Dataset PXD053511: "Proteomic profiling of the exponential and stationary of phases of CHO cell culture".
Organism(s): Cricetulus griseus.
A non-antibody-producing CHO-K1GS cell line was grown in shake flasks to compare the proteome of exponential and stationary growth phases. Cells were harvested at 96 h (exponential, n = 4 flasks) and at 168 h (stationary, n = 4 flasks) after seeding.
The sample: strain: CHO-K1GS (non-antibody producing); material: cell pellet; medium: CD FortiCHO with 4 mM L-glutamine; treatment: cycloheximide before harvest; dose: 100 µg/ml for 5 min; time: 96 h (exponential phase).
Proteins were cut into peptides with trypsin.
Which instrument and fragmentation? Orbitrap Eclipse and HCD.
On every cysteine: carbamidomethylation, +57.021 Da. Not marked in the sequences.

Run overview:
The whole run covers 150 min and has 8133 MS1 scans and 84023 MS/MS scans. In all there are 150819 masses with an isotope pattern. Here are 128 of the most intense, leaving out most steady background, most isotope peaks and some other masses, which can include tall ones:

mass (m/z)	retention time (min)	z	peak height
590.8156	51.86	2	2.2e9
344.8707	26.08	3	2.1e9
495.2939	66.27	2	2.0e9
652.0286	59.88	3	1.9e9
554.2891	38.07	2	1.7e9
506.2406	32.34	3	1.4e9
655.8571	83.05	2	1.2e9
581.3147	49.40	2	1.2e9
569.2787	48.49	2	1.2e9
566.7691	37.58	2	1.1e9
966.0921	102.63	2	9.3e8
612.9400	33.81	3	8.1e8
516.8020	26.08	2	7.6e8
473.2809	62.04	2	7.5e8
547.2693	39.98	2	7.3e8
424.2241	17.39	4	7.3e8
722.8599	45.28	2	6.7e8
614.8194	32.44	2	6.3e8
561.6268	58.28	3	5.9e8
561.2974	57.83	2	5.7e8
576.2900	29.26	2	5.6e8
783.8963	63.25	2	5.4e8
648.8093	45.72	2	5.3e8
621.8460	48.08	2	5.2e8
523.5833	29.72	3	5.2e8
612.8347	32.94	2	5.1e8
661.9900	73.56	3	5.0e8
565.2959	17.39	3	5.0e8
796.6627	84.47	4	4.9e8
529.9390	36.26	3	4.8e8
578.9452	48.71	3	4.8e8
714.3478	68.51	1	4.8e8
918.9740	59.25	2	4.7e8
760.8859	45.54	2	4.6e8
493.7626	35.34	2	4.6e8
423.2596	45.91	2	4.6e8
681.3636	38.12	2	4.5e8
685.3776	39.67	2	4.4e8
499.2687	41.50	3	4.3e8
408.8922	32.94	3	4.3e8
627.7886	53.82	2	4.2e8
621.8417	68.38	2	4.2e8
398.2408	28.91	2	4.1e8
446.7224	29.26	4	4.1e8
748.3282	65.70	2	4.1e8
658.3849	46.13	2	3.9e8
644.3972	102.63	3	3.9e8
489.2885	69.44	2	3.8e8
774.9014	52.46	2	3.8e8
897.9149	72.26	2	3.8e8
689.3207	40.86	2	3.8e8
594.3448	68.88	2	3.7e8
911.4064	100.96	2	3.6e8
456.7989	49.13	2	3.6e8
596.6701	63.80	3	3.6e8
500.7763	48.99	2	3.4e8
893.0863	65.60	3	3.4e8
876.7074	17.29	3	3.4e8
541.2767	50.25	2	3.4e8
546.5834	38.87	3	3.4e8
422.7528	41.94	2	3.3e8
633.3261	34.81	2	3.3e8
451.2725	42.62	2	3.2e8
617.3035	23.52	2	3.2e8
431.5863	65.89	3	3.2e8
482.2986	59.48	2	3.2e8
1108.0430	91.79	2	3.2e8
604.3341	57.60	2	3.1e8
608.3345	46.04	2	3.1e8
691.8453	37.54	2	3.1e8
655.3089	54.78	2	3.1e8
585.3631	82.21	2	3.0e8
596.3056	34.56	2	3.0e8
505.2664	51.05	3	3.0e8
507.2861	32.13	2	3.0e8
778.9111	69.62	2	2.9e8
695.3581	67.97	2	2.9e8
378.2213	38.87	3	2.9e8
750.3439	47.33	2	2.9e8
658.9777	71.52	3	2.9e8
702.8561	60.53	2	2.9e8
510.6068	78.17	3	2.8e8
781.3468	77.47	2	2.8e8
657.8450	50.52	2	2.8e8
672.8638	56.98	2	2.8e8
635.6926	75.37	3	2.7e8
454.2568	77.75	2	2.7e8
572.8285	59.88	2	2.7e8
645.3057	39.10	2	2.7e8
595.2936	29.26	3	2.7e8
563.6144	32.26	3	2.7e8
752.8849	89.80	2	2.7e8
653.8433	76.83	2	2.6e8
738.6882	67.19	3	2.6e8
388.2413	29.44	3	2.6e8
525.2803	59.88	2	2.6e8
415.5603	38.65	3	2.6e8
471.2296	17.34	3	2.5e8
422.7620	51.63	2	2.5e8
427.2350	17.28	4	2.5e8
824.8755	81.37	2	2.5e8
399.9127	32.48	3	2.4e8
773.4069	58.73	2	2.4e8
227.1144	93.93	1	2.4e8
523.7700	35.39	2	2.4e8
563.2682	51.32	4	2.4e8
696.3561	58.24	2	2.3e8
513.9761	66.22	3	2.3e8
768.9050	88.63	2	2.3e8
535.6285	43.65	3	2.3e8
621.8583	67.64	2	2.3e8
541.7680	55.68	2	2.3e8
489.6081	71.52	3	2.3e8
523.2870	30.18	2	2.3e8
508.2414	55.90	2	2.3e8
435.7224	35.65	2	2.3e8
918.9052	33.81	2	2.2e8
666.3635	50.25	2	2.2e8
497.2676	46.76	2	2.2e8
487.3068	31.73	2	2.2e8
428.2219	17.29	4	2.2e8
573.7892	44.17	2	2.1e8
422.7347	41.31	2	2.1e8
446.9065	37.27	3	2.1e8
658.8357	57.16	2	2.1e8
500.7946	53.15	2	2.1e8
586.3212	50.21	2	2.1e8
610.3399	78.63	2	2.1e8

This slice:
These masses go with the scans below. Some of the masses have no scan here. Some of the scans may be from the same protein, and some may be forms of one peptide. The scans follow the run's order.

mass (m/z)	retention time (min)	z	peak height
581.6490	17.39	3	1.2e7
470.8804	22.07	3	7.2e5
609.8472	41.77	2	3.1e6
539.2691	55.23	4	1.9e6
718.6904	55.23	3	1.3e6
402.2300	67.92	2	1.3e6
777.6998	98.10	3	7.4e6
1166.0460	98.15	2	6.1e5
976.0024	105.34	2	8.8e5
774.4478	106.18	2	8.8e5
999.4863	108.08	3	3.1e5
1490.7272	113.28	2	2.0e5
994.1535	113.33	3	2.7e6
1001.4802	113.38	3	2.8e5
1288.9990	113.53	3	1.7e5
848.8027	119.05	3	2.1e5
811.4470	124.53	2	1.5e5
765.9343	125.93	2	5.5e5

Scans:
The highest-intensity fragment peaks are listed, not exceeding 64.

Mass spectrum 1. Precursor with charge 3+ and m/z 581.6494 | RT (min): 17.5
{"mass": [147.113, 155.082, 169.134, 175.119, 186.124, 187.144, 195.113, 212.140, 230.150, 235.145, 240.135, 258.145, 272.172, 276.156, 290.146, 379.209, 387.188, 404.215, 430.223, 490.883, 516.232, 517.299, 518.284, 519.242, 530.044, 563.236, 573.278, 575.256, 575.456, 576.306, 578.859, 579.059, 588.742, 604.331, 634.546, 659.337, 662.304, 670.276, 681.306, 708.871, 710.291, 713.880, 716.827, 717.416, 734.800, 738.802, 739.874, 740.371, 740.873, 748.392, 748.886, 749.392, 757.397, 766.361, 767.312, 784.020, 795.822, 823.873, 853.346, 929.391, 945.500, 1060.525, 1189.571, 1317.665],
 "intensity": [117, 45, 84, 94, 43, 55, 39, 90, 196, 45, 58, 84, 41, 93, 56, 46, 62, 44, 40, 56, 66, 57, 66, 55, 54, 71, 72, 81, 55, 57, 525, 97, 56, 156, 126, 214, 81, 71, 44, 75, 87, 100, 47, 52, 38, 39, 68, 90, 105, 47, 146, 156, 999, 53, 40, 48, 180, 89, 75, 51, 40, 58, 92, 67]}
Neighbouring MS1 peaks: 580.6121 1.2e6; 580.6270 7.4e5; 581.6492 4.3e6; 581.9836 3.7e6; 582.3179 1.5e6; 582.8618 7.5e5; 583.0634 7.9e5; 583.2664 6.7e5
Plausible peptides: {"TKPVKEDNNLSLQEK": "confident, 99%"}
Peak identities: y1 at 147.113, b2-H2O at 212.140, b2 at 230.150, y2-H2O at 258.145, y2 at 276.156, y3-NH3 at 387.188, y3 at 404.215, y4 at 517.299, y5 at 604.331, y11²⁺ at 659.337, y12²⁺ at 708.871, y6 at 717.416, y13-H2O²⁺ at 748.392, y13-NH3²⁺ at 748.886, y13-NH3²⁺ isotope at 749.392, y13²⁺ at 757.397, y8 at 945.500, y9 at 1060.525, y10 at 1189.571, y11 at 1317.665

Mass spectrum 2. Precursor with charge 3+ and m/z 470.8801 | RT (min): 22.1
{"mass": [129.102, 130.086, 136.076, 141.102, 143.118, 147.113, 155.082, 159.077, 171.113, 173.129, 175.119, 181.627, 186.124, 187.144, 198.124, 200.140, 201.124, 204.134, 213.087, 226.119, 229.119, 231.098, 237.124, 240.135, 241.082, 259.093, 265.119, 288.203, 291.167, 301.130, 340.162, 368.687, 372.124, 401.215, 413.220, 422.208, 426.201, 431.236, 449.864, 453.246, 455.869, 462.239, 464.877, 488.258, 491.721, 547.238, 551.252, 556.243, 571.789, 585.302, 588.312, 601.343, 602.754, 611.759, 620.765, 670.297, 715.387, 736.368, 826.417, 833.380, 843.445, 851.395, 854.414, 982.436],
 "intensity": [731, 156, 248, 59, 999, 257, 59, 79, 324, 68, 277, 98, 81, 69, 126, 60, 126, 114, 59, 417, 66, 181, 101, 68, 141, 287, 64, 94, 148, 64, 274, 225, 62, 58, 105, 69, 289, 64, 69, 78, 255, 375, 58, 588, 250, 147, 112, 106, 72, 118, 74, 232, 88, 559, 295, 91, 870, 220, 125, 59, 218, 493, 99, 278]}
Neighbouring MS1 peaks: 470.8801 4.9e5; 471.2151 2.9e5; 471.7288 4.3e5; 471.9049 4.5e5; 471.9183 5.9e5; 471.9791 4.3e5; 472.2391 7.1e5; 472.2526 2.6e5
Plausible peptides: {"AVEEMN(deam)GKEMSGK": "confident, 99%"}
Peak identities: y1-H2O at 129.102, y1-NH3 at 130.086, a2 at 143.118, y1 at 147.113, b2 at 171.113, y2-H2O at 186.124, int(VE-CO) at 201.124, y2 at 204.134, int(VE) at 229.119, int(EE-CO) at 231.098, int(EE-H2O) at 241.082, int(EE) at 259.093, y3 at 291.167, y7²⁺ at 368.687, y4 at 422.208, y8²⁺ at 426.201, precursor-H2O³⁺ at 464.877, y9²⁺ at 491.721, y10-H2O²⁺ at 547.238, y5 at 551.252, y10²⁺ at 556.243, y11-H2O²⁺ at 611.759, y11²⁺ at 620.765, y12²⁺ at 670.297, y7 at 736.368, y8-H2O at 833.380, y8 at 851.395, y9 at 982.436

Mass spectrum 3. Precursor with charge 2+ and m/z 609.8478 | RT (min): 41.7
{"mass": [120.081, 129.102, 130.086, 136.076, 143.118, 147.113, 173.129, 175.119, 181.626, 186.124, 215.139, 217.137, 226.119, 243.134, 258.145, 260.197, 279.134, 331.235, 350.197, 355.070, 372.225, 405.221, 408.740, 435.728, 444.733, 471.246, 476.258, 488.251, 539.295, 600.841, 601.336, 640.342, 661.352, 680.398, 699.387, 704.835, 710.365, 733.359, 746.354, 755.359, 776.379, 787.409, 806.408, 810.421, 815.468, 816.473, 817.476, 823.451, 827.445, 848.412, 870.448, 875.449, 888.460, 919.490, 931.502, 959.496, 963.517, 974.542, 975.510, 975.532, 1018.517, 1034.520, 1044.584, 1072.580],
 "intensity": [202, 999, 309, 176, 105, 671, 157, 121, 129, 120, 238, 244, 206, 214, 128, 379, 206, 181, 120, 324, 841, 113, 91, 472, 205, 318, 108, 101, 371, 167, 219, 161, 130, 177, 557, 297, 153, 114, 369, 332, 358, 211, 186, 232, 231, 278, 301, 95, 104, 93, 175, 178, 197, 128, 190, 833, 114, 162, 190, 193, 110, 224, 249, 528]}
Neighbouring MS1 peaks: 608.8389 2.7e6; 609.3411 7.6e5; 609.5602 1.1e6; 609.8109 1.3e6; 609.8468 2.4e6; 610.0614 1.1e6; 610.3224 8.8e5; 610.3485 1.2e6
Plausible peptides: {"RVPADTFTALK": "confident, 99%"}
Peak identities: immonium F at 120.081, y1-H2O at 129.102, y1-NH3 at 130.086, y1 at 147.113, y2 at 260.197, y3 at 331.235, b8-H2O²⁺ at 435.728, b8²⁺ at 444.733, b9-H2O²⁺ at 471.246, b5 at 539.295, precursor-H2O²⁺ at 600.841, precursor-NH3²⁺ at 601.336, b6 at 640.342, y6 at 680.398, b7 at 787.409, b8-H2O at 870.448, b8 at 888.460, a9 at 931.502, b9 at 959.496, y9 at 963.517, a10 at 1044.584, b10 at 1072.580

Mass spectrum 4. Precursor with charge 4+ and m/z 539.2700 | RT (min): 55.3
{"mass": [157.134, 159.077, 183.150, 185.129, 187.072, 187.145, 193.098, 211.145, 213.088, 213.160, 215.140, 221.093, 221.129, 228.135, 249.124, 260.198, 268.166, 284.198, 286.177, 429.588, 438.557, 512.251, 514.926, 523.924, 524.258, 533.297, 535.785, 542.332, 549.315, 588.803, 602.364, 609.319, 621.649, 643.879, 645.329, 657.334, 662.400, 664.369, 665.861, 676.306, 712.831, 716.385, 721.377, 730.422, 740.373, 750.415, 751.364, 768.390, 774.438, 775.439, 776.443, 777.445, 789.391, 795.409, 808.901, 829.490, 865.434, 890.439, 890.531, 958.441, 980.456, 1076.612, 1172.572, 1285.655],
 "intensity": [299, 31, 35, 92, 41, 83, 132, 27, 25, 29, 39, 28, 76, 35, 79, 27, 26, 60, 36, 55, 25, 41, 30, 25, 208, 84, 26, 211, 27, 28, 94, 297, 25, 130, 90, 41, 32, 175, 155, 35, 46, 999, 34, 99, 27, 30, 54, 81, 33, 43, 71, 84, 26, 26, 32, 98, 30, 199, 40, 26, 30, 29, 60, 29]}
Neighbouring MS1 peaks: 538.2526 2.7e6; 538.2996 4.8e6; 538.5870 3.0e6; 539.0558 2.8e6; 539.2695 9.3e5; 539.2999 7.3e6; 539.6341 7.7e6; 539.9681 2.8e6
Plausible peptides: {"GYAFVHFETQEAADKAIEK": "probable, 90%"}
Peak identities: a2 at 193.098, b2 at 221.093, y5-NH3²⁺ at 286.177, y16³⁺ at 621.649, y17³⁺ at 645.329, y13²⁺ at 740.373, y7 at 774.438, y14²⁺ at 808.901

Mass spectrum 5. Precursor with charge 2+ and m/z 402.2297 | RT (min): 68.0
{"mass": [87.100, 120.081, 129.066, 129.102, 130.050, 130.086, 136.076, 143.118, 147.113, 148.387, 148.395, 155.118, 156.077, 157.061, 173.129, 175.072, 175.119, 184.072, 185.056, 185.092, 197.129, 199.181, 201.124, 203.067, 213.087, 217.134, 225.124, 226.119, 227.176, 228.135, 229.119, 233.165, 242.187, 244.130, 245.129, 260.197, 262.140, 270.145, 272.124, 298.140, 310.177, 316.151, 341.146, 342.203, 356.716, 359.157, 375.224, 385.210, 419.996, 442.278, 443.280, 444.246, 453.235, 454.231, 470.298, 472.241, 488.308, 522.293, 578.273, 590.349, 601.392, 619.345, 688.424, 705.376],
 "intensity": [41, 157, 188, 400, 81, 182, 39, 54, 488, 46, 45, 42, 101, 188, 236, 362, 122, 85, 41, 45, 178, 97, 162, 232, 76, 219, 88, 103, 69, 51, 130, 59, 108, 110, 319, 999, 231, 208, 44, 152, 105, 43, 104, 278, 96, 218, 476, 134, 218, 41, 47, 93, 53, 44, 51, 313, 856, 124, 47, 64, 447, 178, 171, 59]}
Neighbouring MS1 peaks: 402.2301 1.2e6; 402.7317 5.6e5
Plausible peptides: {"DSILDIK": "confident, 99%"}
Peak identities: y1-H2O at 129.102, y1-NH3 at 130.086, y1 at 147.113, int(SI-CO) at 173.129, a2 at 175.072, b2-H2O at 185.056, int(IL-CO) at 199.181, int(SI) at 201.124, b2 at 203.067, int(IL) at 227.176, int(LD) at 229.119, y2-H2O at 242.187, y2 at 260.197, b3-H2O at 298.140, b3 at 316.151, int(ILD) at 342.203, y3 at 375.224, y4-H2O at 470.298, y4 at 488.308, y5 at 601.392, y6 at 688.424

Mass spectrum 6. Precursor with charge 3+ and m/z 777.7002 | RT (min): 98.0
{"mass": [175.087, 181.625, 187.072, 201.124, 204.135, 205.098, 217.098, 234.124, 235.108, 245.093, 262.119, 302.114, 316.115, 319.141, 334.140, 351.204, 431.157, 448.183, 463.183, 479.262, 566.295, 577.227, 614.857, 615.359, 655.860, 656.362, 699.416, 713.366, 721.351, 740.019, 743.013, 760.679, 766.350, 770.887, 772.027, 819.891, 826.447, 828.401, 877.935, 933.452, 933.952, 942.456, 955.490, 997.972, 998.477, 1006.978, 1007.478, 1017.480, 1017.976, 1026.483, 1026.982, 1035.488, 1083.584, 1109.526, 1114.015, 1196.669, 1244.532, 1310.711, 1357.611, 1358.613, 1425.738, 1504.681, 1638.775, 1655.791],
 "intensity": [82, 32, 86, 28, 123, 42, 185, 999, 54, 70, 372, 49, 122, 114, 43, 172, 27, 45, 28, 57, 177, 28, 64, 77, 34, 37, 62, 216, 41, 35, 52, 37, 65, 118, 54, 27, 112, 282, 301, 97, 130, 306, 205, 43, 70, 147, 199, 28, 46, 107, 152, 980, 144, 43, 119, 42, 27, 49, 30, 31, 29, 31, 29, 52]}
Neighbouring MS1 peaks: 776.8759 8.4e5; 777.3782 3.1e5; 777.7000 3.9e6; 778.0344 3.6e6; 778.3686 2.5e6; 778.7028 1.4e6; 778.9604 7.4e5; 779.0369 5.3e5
Plausible peptides: {"NFGEEVDDDNLKELFSQFGK": "confident, 99%"}
Peak identities: int(GE) at 187.072, y2 at 204.135, int(FG) at 205.098, int(FS-H2O) at 217.098, a2 at 234.124, int(FS) at 235.108, b2-NH3 at 245.093, b2 at 262.119, b3-NH3 at 302.114, int(GEE) at 316.115, b3 at 319.141, int(FGE) at 334.140, y3 at 351.204, b4-NH3 at 431.157, b4 at 448.183, int(FGEE) at 463.183, y4 at 479.262, y5 at 566.295, b5 at 577.227, y11²⁺ at 655.860, y11²⁺ isotope at 656.362, y6 at 713.366, y13²⁺ at 770.887, precursor-NH3³⁺ at 772.027, y14-NH3²⁺ at 819.891, y7 at 826.447, y14²⁺ at 828.401, y15²⁺ at 877.935, y16-H2O²⁺ at 933.452, y16-NH3²⁺ at 933.952, y16²⁺ at 942.456, y8 at 955.490, y17-H2O²⁺ at 997.972, y17-H2O²⁺ isotope at 998.477, y17²⁺ at 1006.978, y17²⁺ isotope at 1007.478, y18-H2O²⁺ at 1026.483, y18-NH3²⁺ at 1026.982, y18²⁺ at 1035.488, y9 at 1083.584, y10 at 1196.669, y11 at 1310.711, y12 at 1425.738, y14-NH3 at 1638.775, y14 at 1655.791

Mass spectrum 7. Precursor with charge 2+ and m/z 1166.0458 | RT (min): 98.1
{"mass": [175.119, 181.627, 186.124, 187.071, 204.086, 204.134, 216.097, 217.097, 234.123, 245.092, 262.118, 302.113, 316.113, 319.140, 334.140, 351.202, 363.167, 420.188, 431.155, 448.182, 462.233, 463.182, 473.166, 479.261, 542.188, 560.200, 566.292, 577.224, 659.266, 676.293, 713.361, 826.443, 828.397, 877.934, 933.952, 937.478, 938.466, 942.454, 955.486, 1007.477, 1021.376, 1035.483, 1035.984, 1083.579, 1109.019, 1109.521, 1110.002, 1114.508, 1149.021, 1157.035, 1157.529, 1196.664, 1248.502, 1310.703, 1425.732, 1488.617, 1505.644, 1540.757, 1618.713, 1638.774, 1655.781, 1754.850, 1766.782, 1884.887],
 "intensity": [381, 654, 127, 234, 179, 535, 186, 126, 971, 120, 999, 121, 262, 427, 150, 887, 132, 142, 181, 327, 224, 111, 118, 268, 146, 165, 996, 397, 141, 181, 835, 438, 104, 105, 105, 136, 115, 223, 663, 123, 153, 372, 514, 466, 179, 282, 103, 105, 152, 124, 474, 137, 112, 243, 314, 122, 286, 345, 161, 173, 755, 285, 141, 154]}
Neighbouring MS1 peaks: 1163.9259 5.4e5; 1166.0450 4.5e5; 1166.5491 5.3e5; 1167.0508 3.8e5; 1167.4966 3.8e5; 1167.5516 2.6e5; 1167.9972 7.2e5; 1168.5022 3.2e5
Same neutral mass as scan 6, at another charge and at about the same time. The peaks in common include that scan's y10, y11, y12, y14, y14²⁺, y15²⁺, y16²⁺ and y18²⁺.
Plausible peptides: {"NFGEEVDDDNLKELFSQFGK": "confident, 99%"}
Peak identities: y2-H2O at 186.124, int(GE) at 187.071, y2 at 204.134, int(SQ) at 216.097, a2 at 234.123, b2-NH3 at 245.092, b2 at 262.118, b3-NH3 at 302.113, int(GEE) at 316.113, b3 at 319.140, int(FGE) at 334.140, y3 at 351.202, int(FSQ) at 363.167, a4 at 420.188, b4-NH3 at 431.155, b4 at 448.182, y4-NH3 at 462.233, int(FGEE) at 463.182, y4 at 479.261, b5-NH3 at 560.200, y5 at 566.292, b5 at 577.224, b6-NH3 at 659.266, b6 at 676.293, y6 at 713.361, y7 at 826.443, y14²⁺ at 828.397, y15²⁺ at 877.934, y8-H2O at 937.478, y8-NH3 at 938.466, y16²⁺ at 942.454, y8 at 955.486, b9 at 1021.376, y18²⁺ at 1035.483, y18²⁺ isotope at 1035.984, y9 at 1083.579, y19²⁺ at 1109.019, y19²⁺ isotope at 1109.521, precursor-H2O²⁺ at 1157.035, precursor-NH3²⁺ at 1157.529, y10 at 1196.664, b11 at 1248.502, y11 at 1310.703, y12 at 1425.732, b13-NH3 at 1488.617, b13 at 1505.644, y13 at 1540.757, b14 at 1618.713, y14-NH3 at 1638.774, y14 at 1655.781, y15 at 1754.850

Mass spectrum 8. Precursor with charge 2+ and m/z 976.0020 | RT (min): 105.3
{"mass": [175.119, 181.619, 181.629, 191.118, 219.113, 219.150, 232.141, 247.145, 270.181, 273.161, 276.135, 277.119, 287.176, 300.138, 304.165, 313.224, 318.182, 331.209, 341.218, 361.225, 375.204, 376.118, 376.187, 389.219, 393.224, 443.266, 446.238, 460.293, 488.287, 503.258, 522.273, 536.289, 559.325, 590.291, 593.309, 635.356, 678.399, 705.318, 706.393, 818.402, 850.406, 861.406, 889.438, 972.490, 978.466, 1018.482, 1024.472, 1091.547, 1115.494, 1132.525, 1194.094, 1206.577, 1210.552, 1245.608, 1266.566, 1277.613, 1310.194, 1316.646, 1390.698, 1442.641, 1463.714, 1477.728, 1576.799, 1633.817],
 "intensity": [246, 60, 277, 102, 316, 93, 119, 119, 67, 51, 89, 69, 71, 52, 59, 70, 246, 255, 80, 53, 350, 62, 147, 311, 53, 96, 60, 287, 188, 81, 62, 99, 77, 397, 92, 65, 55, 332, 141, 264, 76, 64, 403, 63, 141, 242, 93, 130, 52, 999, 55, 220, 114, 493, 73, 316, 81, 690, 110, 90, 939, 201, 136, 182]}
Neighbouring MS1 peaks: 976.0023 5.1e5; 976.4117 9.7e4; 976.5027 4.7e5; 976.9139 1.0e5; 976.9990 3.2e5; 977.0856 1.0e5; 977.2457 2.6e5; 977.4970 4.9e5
Plausible peptides: {"FAVGIFAINEAIDSGDVGR": "confident, 99%"}
Peak identities: y1 at 175.119, a2 at 191.118, b2 at 219.113, y2 at 232.141, int(VGI) at 270.181, b3 at 318.182, y3 at 331.209, int(AVGI) at 341.218, b4 at 375.204, int(GIFA) at 389.219, y4 at 446.238, a5 at 460.293, b5 at 488.287, y5 at 503.258, y6 at 590.291, b6 at 635.356, a7 at 678.399, y7 at 705.318, b7 at 706.393, y8 at 818.402, y9 at 889.438, y10 at 1018.482, y11-NH3 at 1115.494, y11 at 1132.525, y12 at 1245.608, y13 at 1316.646, y14 at 1463.714, y15 at 1576.799, y16 at 1633.817

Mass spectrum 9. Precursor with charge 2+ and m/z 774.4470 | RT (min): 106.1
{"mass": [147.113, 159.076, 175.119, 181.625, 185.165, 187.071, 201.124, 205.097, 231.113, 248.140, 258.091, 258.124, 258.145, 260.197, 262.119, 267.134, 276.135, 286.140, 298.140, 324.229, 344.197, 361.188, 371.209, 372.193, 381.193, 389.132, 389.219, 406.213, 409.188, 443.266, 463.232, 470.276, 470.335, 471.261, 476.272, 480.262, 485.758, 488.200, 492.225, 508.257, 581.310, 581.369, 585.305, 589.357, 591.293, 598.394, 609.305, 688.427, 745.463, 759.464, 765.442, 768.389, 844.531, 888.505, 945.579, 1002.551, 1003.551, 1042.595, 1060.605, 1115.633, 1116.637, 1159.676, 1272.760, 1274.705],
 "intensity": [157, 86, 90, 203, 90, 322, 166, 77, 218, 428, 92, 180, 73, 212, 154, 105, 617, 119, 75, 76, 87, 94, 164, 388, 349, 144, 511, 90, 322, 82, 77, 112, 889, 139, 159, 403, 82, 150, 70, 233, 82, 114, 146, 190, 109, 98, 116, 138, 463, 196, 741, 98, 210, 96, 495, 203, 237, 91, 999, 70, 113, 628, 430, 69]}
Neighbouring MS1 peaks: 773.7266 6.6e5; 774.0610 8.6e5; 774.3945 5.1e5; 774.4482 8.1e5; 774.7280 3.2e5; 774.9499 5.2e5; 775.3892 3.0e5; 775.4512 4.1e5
Plausible peptides: {"QFLVDTVFQPLLK": "confident, 99%"}
Peak identities: y1 at 147.113, int(TV) at 201.124, a2 at 248.140, b2-H2O at 258.124, y2 at 260.197, b2 at 276.135, int(PLL) at 324.229, b3-H2O at 371.209, b3-NH3 at 372.193, b3 at 389.219, b4-H2O at 470.276, y4 at 470.335, b4-NH3 at 471.261, y5-NH3 at 581.369, b5-H2O at 585.305, y5 at 598.394, y6 at 745.463, precursor-H2O²⁺ at 765.442, y7 at 844.531, y8 at 945.579, y9-H2O at 1042.595, y9 at 1060.605, y10 at 1159.676, y11 at 1272.760
Probable second peptide in the scan: GEVPCMVTTASALNEAVLSELK/3 at m/z 773.73, with b2 at 187.071, b3 at 286.140, y4 at 476.272, y5 at 589.357, y6 at 688.427, y7 at 759.464, y8 at 888.505, y9 at 1002.551, y10 at 1115.633

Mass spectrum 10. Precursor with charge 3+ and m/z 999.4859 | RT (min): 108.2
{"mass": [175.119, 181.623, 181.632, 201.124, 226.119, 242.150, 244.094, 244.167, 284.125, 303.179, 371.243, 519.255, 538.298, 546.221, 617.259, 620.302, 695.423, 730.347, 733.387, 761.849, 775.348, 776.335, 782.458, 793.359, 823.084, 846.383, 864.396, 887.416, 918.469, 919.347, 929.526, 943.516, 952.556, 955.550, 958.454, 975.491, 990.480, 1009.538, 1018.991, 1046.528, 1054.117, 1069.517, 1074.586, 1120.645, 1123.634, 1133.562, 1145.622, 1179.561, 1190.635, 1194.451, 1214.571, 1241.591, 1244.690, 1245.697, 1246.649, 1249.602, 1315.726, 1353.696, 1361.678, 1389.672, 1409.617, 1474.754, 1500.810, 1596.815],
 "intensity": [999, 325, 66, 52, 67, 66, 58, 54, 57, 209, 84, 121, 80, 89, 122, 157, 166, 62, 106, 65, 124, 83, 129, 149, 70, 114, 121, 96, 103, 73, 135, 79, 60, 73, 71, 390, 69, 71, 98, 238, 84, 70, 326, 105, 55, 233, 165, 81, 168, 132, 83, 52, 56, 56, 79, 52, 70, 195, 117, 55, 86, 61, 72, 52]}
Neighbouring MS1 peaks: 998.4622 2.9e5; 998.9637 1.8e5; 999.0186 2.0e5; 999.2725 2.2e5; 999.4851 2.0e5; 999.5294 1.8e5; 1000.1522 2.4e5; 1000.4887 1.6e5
Plausible peptides: {"YM(ox)NPATVAPDAFDIIDLSAGGQLTTDQR": "confident, 99%"}
Peak identities: y1 at 175.119, int(TV) at 201.124, int(QL) at 242.150, int(DQ) at 244.094, int(APD) at 284.125, y2 at 303.179, y4 at 519.255, int(PDAFD) at 546.221, y5 at 620.302, y6 at 733.387, b7-H2O at 775.348, b7-NH3 at 776.335, b7 at 793.359, b8-H2O at 846.383, b8 at 864.396, y8 at 918.469, y9 at 975.491, y10 at 1046.528, y11 at 1133.562, y12 at 1246.649, y13 at 1361.678, b13 at 1409.617, y14 at 1474.754

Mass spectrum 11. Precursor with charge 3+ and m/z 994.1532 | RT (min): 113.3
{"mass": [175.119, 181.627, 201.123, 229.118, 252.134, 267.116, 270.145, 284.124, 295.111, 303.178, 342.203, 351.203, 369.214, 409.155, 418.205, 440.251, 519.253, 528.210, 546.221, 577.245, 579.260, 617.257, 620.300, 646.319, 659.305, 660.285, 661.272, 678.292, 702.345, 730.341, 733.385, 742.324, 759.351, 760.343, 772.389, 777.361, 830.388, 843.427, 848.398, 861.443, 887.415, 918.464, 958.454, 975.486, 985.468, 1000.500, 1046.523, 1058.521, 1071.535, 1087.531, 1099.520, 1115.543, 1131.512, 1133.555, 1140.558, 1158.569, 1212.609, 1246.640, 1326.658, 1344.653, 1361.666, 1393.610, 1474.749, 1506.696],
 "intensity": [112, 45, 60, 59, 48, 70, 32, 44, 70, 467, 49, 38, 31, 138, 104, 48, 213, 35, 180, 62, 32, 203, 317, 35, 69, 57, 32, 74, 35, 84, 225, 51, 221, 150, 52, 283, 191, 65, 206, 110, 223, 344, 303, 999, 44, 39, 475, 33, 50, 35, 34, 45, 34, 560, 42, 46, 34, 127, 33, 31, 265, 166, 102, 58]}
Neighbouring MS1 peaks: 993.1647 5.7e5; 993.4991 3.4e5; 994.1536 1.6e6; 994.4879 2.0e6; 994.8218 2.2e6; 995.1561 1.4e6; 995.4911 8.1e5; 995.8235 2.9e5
Relative to scan 10, the neutral mass is about 16.00 Da lighter. Shared peaks include scan 10's y6, y8, y9, y10, y11, y12, y13 and y14. Moved by the same mass: that scan's b7 to 777.361, b8 to 848.398, b13 to 1393.610.
Plausible peptides: {"YMNPATVAPDAFDIIDLSAGGQLTTDQR": "confident, 99%"}
Peak identities: y1 at 175.119, int(TV) at 201.123, int(DI) at 229.118, int(PAT-H2O) at 252.134, a2 at 267.116, int(PAT) at 270.145, int(APD) at 284.124, b2 at 295.111, y2 at 303.178, int(DII) at 342.203, int(PATV) at 369.214, b3 at 409.155, y3 at 418.205, int(PATVA) at 440.251, y4 at 519.253, int(PDAFD) at 546.221, b5 at 577.245, y5 at 620.300, int(PDAFDI) at 659.305, b6-H2O at 660.285, b6 at 678.292, y6 at 733.385, b7-H2O at 759.351, b7 at 777.361, b8-H2O at 830.388, y7-H2O at 843.427, b8 at 848.398, y7 at 861.443, y8 at 918.464, y9-NH3 at 958.454, y9 at 975.486, y10 at 1046.523, y20-NH3²⁺ at 1058.521, y11-H2O at 1115.543, b11 at 1131.512, y11 at 1133.555, y12 at 1246.640, y13 at 1361.666, b13 at 1393.610, y14 at 1474.749, b14 at 1506.696

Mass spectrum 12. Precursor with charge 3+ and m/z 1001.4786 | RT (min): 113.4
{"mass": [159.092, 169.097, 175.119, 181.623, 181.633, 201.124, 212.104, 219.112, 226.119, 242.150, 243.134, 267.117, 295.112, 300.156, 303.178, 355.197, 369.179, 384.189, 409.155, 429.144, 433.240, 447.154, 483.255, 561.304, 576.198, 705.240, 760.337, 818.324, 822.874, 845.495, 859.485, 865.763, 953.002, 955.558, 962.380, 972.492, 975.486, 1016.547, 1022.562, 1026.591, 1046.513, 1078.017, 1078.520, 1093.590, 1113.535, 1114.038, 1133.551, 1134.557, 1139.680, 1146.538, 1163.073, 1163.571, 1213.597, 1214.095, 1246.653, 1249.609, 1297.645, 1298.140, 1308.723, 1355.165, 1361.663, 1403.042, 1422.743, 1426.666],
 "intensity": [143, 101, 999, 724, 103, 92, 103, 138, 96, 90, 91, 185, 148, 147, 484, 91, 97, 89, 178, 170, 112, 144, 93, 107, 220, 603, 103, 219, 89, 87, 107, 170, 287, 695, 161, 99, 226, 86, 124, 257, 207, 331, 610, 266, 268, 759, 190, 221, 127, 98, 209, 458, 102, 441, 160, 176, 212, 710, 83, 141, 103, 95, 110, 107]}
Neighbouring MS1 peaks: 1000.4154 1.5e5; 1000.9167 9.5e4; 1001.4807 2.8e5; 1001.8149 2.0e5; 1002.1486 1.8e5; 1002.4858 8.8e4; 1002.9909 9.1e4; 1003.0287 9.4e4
Plausible peptides: {"YMNPATVAPDAFDIIDLSAGGQLTTDQR with a sodium ion in place of a proton (+21.982 Da); the site is not settled": "possible, 40%"}
Peak identities: y1 at 175.119, a2 at 267.117, b2 at 295.112, y2 at 303.178, int(NPAT) at 384.189, b3 at 409.155, b7-NH3 at 760.337, y9 at 975.486, y10 at 1046.513, y20²⁺ at 1078.017, y20²⁺ isotope at 1078.520, y21²⁺ at 1113.535, y11 at 1133.551, y11 isotope at 1134.557, y22²⁺ at 1163.073, y22²⁺ isotope at 1163.571, y23²⁺ at 1213.597, y12 at 1246.653, y25²⁺ at 1297.645, y13 at 1361.663

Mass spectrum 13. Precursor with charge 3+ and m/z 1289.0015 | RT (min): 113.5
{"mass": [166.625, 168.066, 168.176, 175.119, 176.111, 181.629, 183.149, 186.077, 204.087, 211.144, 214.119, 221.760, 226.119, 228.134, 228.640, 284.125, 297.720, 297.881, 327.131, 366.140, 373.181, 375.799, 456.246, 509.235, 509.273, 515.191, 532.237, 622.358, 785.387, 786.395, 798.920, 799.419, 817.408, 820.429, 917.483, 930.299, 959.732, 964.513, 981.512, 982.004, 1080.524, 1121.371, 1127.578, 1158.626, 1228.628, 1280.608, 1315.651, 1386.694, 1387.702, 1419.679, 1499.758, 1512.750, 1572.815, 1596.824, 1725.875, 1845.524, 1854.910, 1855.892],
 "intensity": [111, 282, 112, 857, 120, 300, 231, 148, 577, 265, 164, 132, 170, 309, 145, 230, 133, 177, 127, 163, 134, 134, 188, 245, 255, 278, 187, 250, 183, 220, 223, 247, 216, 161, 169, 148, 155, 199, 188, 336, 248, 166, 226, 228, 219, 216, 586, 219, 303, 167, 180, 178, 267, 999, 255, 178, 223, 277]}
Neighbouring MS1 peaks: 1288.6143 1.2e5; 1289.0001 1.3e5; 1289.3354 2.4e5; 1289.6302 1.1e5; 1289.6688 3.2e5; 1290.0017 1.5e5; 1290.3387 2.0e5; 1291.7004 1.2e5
Plausible peptides: {"VPADTFTALKNPNAMLVNLEEPLASTYQDVLYQAK": "probable, 90%"}
Peak identities: int(PAD) at 284.125, int(VNLE) at 456.246, y4 at 509.273, y5 at 622.358, b8-H2O at 785.387, b15²⁺ at 786.395, y14²⁺ at 798.920, y14²⁺ isotope at 799.419, y8 at 964.513, y9 at 1127.578, b11 at 1158.626, y10 at 1228.628, y11 at 1315.651, y12 at 1386.694, y12 isotope at 1387.702, y14 at 1596.824, y15 at 1725.875, y16 at 1854.910

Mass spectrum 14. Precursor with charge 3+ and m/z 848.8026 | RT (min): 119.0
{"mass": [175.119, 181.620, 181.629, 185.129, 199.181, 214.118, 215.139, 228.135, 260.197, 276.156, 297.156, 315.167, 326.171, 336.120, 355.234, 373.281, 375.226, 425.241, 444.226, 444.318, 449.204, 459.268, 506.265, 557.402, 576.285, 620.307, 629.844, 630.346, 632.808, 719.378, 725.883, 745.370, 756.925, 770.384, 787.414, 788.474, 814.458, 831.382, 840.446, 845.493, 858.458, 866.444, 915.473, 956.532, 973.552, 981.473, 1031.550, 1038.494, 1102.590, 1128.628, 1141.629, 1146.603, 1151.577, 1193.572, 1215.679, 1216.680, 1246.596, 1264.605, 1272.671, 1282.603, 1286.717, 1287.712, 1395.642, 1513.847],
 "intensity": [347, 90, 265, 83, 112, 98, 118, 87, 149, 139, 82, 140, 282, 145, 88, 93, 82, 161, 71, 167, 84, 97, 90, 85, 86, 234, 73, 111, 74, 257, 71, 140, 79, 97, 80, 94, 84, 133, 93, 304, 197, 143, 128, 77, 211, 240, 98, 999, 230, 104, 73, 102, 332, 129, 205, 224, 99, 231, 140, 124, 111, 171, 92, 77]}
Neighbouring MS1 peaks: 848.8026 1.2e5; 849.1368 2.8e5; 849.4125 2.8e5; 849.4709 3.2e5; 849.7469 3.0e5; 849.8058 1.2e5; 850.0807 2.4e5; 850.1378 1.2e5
Plausible peptides: {"VNTFSALANINLALEQGCALALLK": "confident, 99%"}
Peak identities: b2 at 214.118, y2 at 260.197, b3-H2O at 297.156, b3 at 315.167, y3 at 373.281, b4-H2O at 444.226, y4 at 444.318, y5 at 557.402, b6 at 620.307, y7 at 788.474, y8 at 845.493, y9-NH3 at 956.532, y9 at 973.552, b10 at 1031.550, y10 at 1102.590, y11 at 1215.679, y11 isotope at 1216.680, y12 at 1286.717, y12 isotope at 1287.712, y14 at 1513.847
Probable second peptide in the scan: ILQSSSEIGYDAMLGDFVNMVEK/3 at m/z 849.41, with y2 at 276.156, b3 at 355.234, y3 at 375.226, y4 at 506.265, y6 at 719.378, b7 at 745.370, b8 at 858.458, y7 at 866.444, y8 at 981.473, y9 at 1038.494, y10 at 1151.577, b11 at 1193.572, b12 at 1264.605, b13 at 1395.642

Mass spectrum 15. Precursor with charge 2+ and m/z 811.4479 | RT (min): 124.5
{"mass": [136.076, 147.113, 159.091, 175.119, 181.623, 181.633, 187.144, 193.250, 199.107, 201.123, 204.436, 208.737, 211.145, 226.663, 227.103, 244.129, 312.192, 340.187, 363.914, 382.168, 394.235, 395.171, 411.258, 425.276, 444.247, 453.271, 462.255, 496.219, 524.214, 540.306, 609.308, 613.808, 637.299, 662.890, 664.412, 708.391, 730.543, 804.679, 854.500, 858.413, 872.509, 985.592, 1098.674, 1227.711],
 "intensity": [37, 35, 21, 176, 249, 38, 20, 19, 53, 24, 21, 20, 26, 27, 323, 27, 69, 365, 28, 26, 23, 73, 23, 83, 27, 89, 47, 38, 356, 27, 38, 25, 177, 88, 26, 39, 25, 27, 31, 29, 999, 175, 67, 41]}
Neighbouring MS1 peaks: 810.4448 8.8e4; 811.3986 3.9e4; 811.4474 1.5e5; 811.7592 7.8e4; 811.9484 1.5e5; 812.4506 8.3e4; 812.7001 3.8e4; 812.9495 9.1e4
Plausible peptides: {"(pyro)-QWPELIPTLVESVK": "confident, 99%"}
Peak identities: y1 at 147.113, immonium W at 159.091, int(PT) at 199.107, int(IP) at 211.145, int(PE) at 227.103, int(IPT) at 312.192, int(PEL) at 340.187, b3 at 395.171, int(PTLV) at 411.258, int(LIPT) at 425.276, y4-H2O at 444.247, int(PELI) at 453.271, y4 at 462.255, a4 at 496.219, b4 at 524.214, int(PTLVE) at 540.306, b5 at 637.299, y12²⁺ at 662.890, y8-H2O at 854.500, y8 at 872.509, y9 at 985.592, y10 at 1098.674, y11 at 1227.711

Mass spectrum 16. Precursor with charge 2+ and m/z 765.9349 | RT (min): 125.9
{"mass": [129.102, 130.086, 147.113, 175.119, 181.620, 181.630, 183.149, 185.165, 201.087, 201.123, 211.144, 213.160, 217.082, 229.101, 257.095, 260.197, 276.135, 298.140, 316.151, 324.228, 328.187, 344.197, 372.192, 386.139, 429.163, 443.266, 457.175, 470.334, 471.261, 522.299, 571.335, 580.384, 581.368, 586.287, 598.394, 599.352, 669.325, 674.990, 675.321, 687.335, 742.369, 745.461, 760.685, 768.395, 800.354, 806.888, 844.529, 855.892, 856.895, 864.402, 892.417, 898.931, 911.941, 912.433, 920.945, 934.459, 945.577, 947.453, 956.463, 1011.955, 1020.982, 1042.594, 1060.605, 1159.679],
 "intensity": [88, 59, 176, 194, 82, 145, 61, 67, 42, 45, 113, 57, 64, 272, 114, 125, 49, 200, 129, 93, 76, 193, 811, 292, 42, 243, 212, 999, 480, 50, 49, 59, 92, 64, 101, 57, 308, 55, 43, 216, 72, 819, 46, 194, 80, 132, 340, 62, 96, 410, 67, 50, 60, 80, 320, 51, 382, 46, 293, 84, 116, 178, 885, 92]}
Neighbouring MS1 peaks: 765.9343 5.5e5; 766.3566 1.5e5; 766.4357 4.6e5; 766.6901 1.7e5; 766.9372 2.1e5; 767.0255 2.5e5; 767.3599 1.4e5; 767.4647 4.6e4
Against scan 9, the neutral mass is about 17.02 Da lighter. Shared peaks include scan 9's y2, y4, y5, y6, y7, y8, y9 and y10. Shifted by that mass: that scan's b3 to 372.192.
Plausible peptides: {"(pyro)-QFLVDTVFQPLLK": "confident, 99%"}
Peak identities: y1-H2O at 129.102, y1-NH3 at 130.086, y1 at 147.113, int(PL-CO) at 183.149, int(LV-CO) at 185.165, int(TV) at 201.123, int(PL) at 211.144, int(LV) at 213.160, int(DT) at 217.082, y2 at 260.197, int(FQ) at 276.135, int(VDT-H2O) at 298.140, int(VDT) at 316.151, int(PLL) at 324.228, int(LVD) at 328.187, a3 at 344.197, b3 at 372.192, a4 at 443.266, y4 at 470.334, b4 at 471.261, y10-H2O²⁺ at 571.335, y5-NH3 at 581.368, b5 at 586.287, y5 at 598.394, b6-H2O at 669.325, b6 at 687.335, y6 at 745.461, b7-H2O at 768.395, y7 at 844.529, y8 at 945.577, y9-H2O at 1042.594, y9 at 1060.605, y10 at 1159.679

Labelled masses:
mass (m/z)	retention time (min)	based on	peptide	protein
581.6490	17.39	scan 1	TKPVKEDNNLSLQEK	Iqgap1
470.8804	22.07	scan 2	AVEEMN(deam)GKEMSGK	Pabpc4
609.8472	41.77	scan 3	RVPADTFTALK	Iqgap1
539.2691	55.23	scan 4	GYAFVHFETQEAADKAIEK	Pabpc4
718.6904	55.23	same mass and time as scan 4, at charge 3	GYAFVHFETQEAADKAIEK	Pabpc4
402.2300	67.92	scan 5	DSILDIK	Mdn1
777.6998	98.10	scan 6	NFGEEVDDDNLKELFSQFGK	Pabpc4
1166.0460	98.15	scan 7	NFGEEVDDDNLKELFSQFGK	Pabpc4
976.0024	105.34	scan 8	FAVGIFAINEAIDSGDVGR	Iqgap1
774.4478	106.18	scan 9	QFLVDTVFQPLLK	Mdn1
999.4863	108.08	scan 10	YM(ox)NPATVAPDAFDIIDLSAGGQLTTDQR	Iqgap1
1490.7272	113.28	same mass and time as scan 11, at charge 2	YMNPATVAPDAFDIIDLSAGGQLTTDQR	Iqgap1
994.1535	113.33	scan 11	YMNPATVAPDAFDIIDLSAGGQLTTDQR	Iqgap1
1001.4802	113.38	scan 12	YMNPATVAPDAFDIIDLSAGGQLTTDQR plus a sodium ion in place of a proton (+21.982 Da), site not determined (only a guess)	Iqgap1, if the peptide is right
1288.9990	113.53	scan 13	VPADTFTALKNPNAMLVNLEEPLASTYQDVLYQAK	Iqgap1
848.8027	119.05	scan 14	VNTFSALANINLALEQGCALALLK	Iqgap1
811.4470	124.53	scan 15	(pyro)-QWPELIPTLVESVK	Ipo11
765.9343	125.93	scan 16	(pyro)-QFLVDTVFQPLLK	Mdn1

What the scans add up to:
- Scans 1, 3, 8, 10, 11, 13 and 14: 6 peptides of Ras GTPase-activating-like protein IQGAP1 (Iqgap1, A0A8C2MPD4). These scans cover residues 231-266, 303-326, 623-641, 1195-1222 and 1441-1455 of its 1657 residues. Scan 12 may belong here too.
- Scans 2, 4, 6 and 7: 3 peptides of Polyadenylate-binding protein (Pabpc4, A0A8C2MFB6). These scans cover residues 139-157, 197-216 and 247-259 of its 663 residues.
- Scans 5, 9 and 16: 2 peptides of Midasin (Mdn1, A0A9J7FJL6). These scans cover residues 5258-5270 and 5526-5532 of its 5586 residues.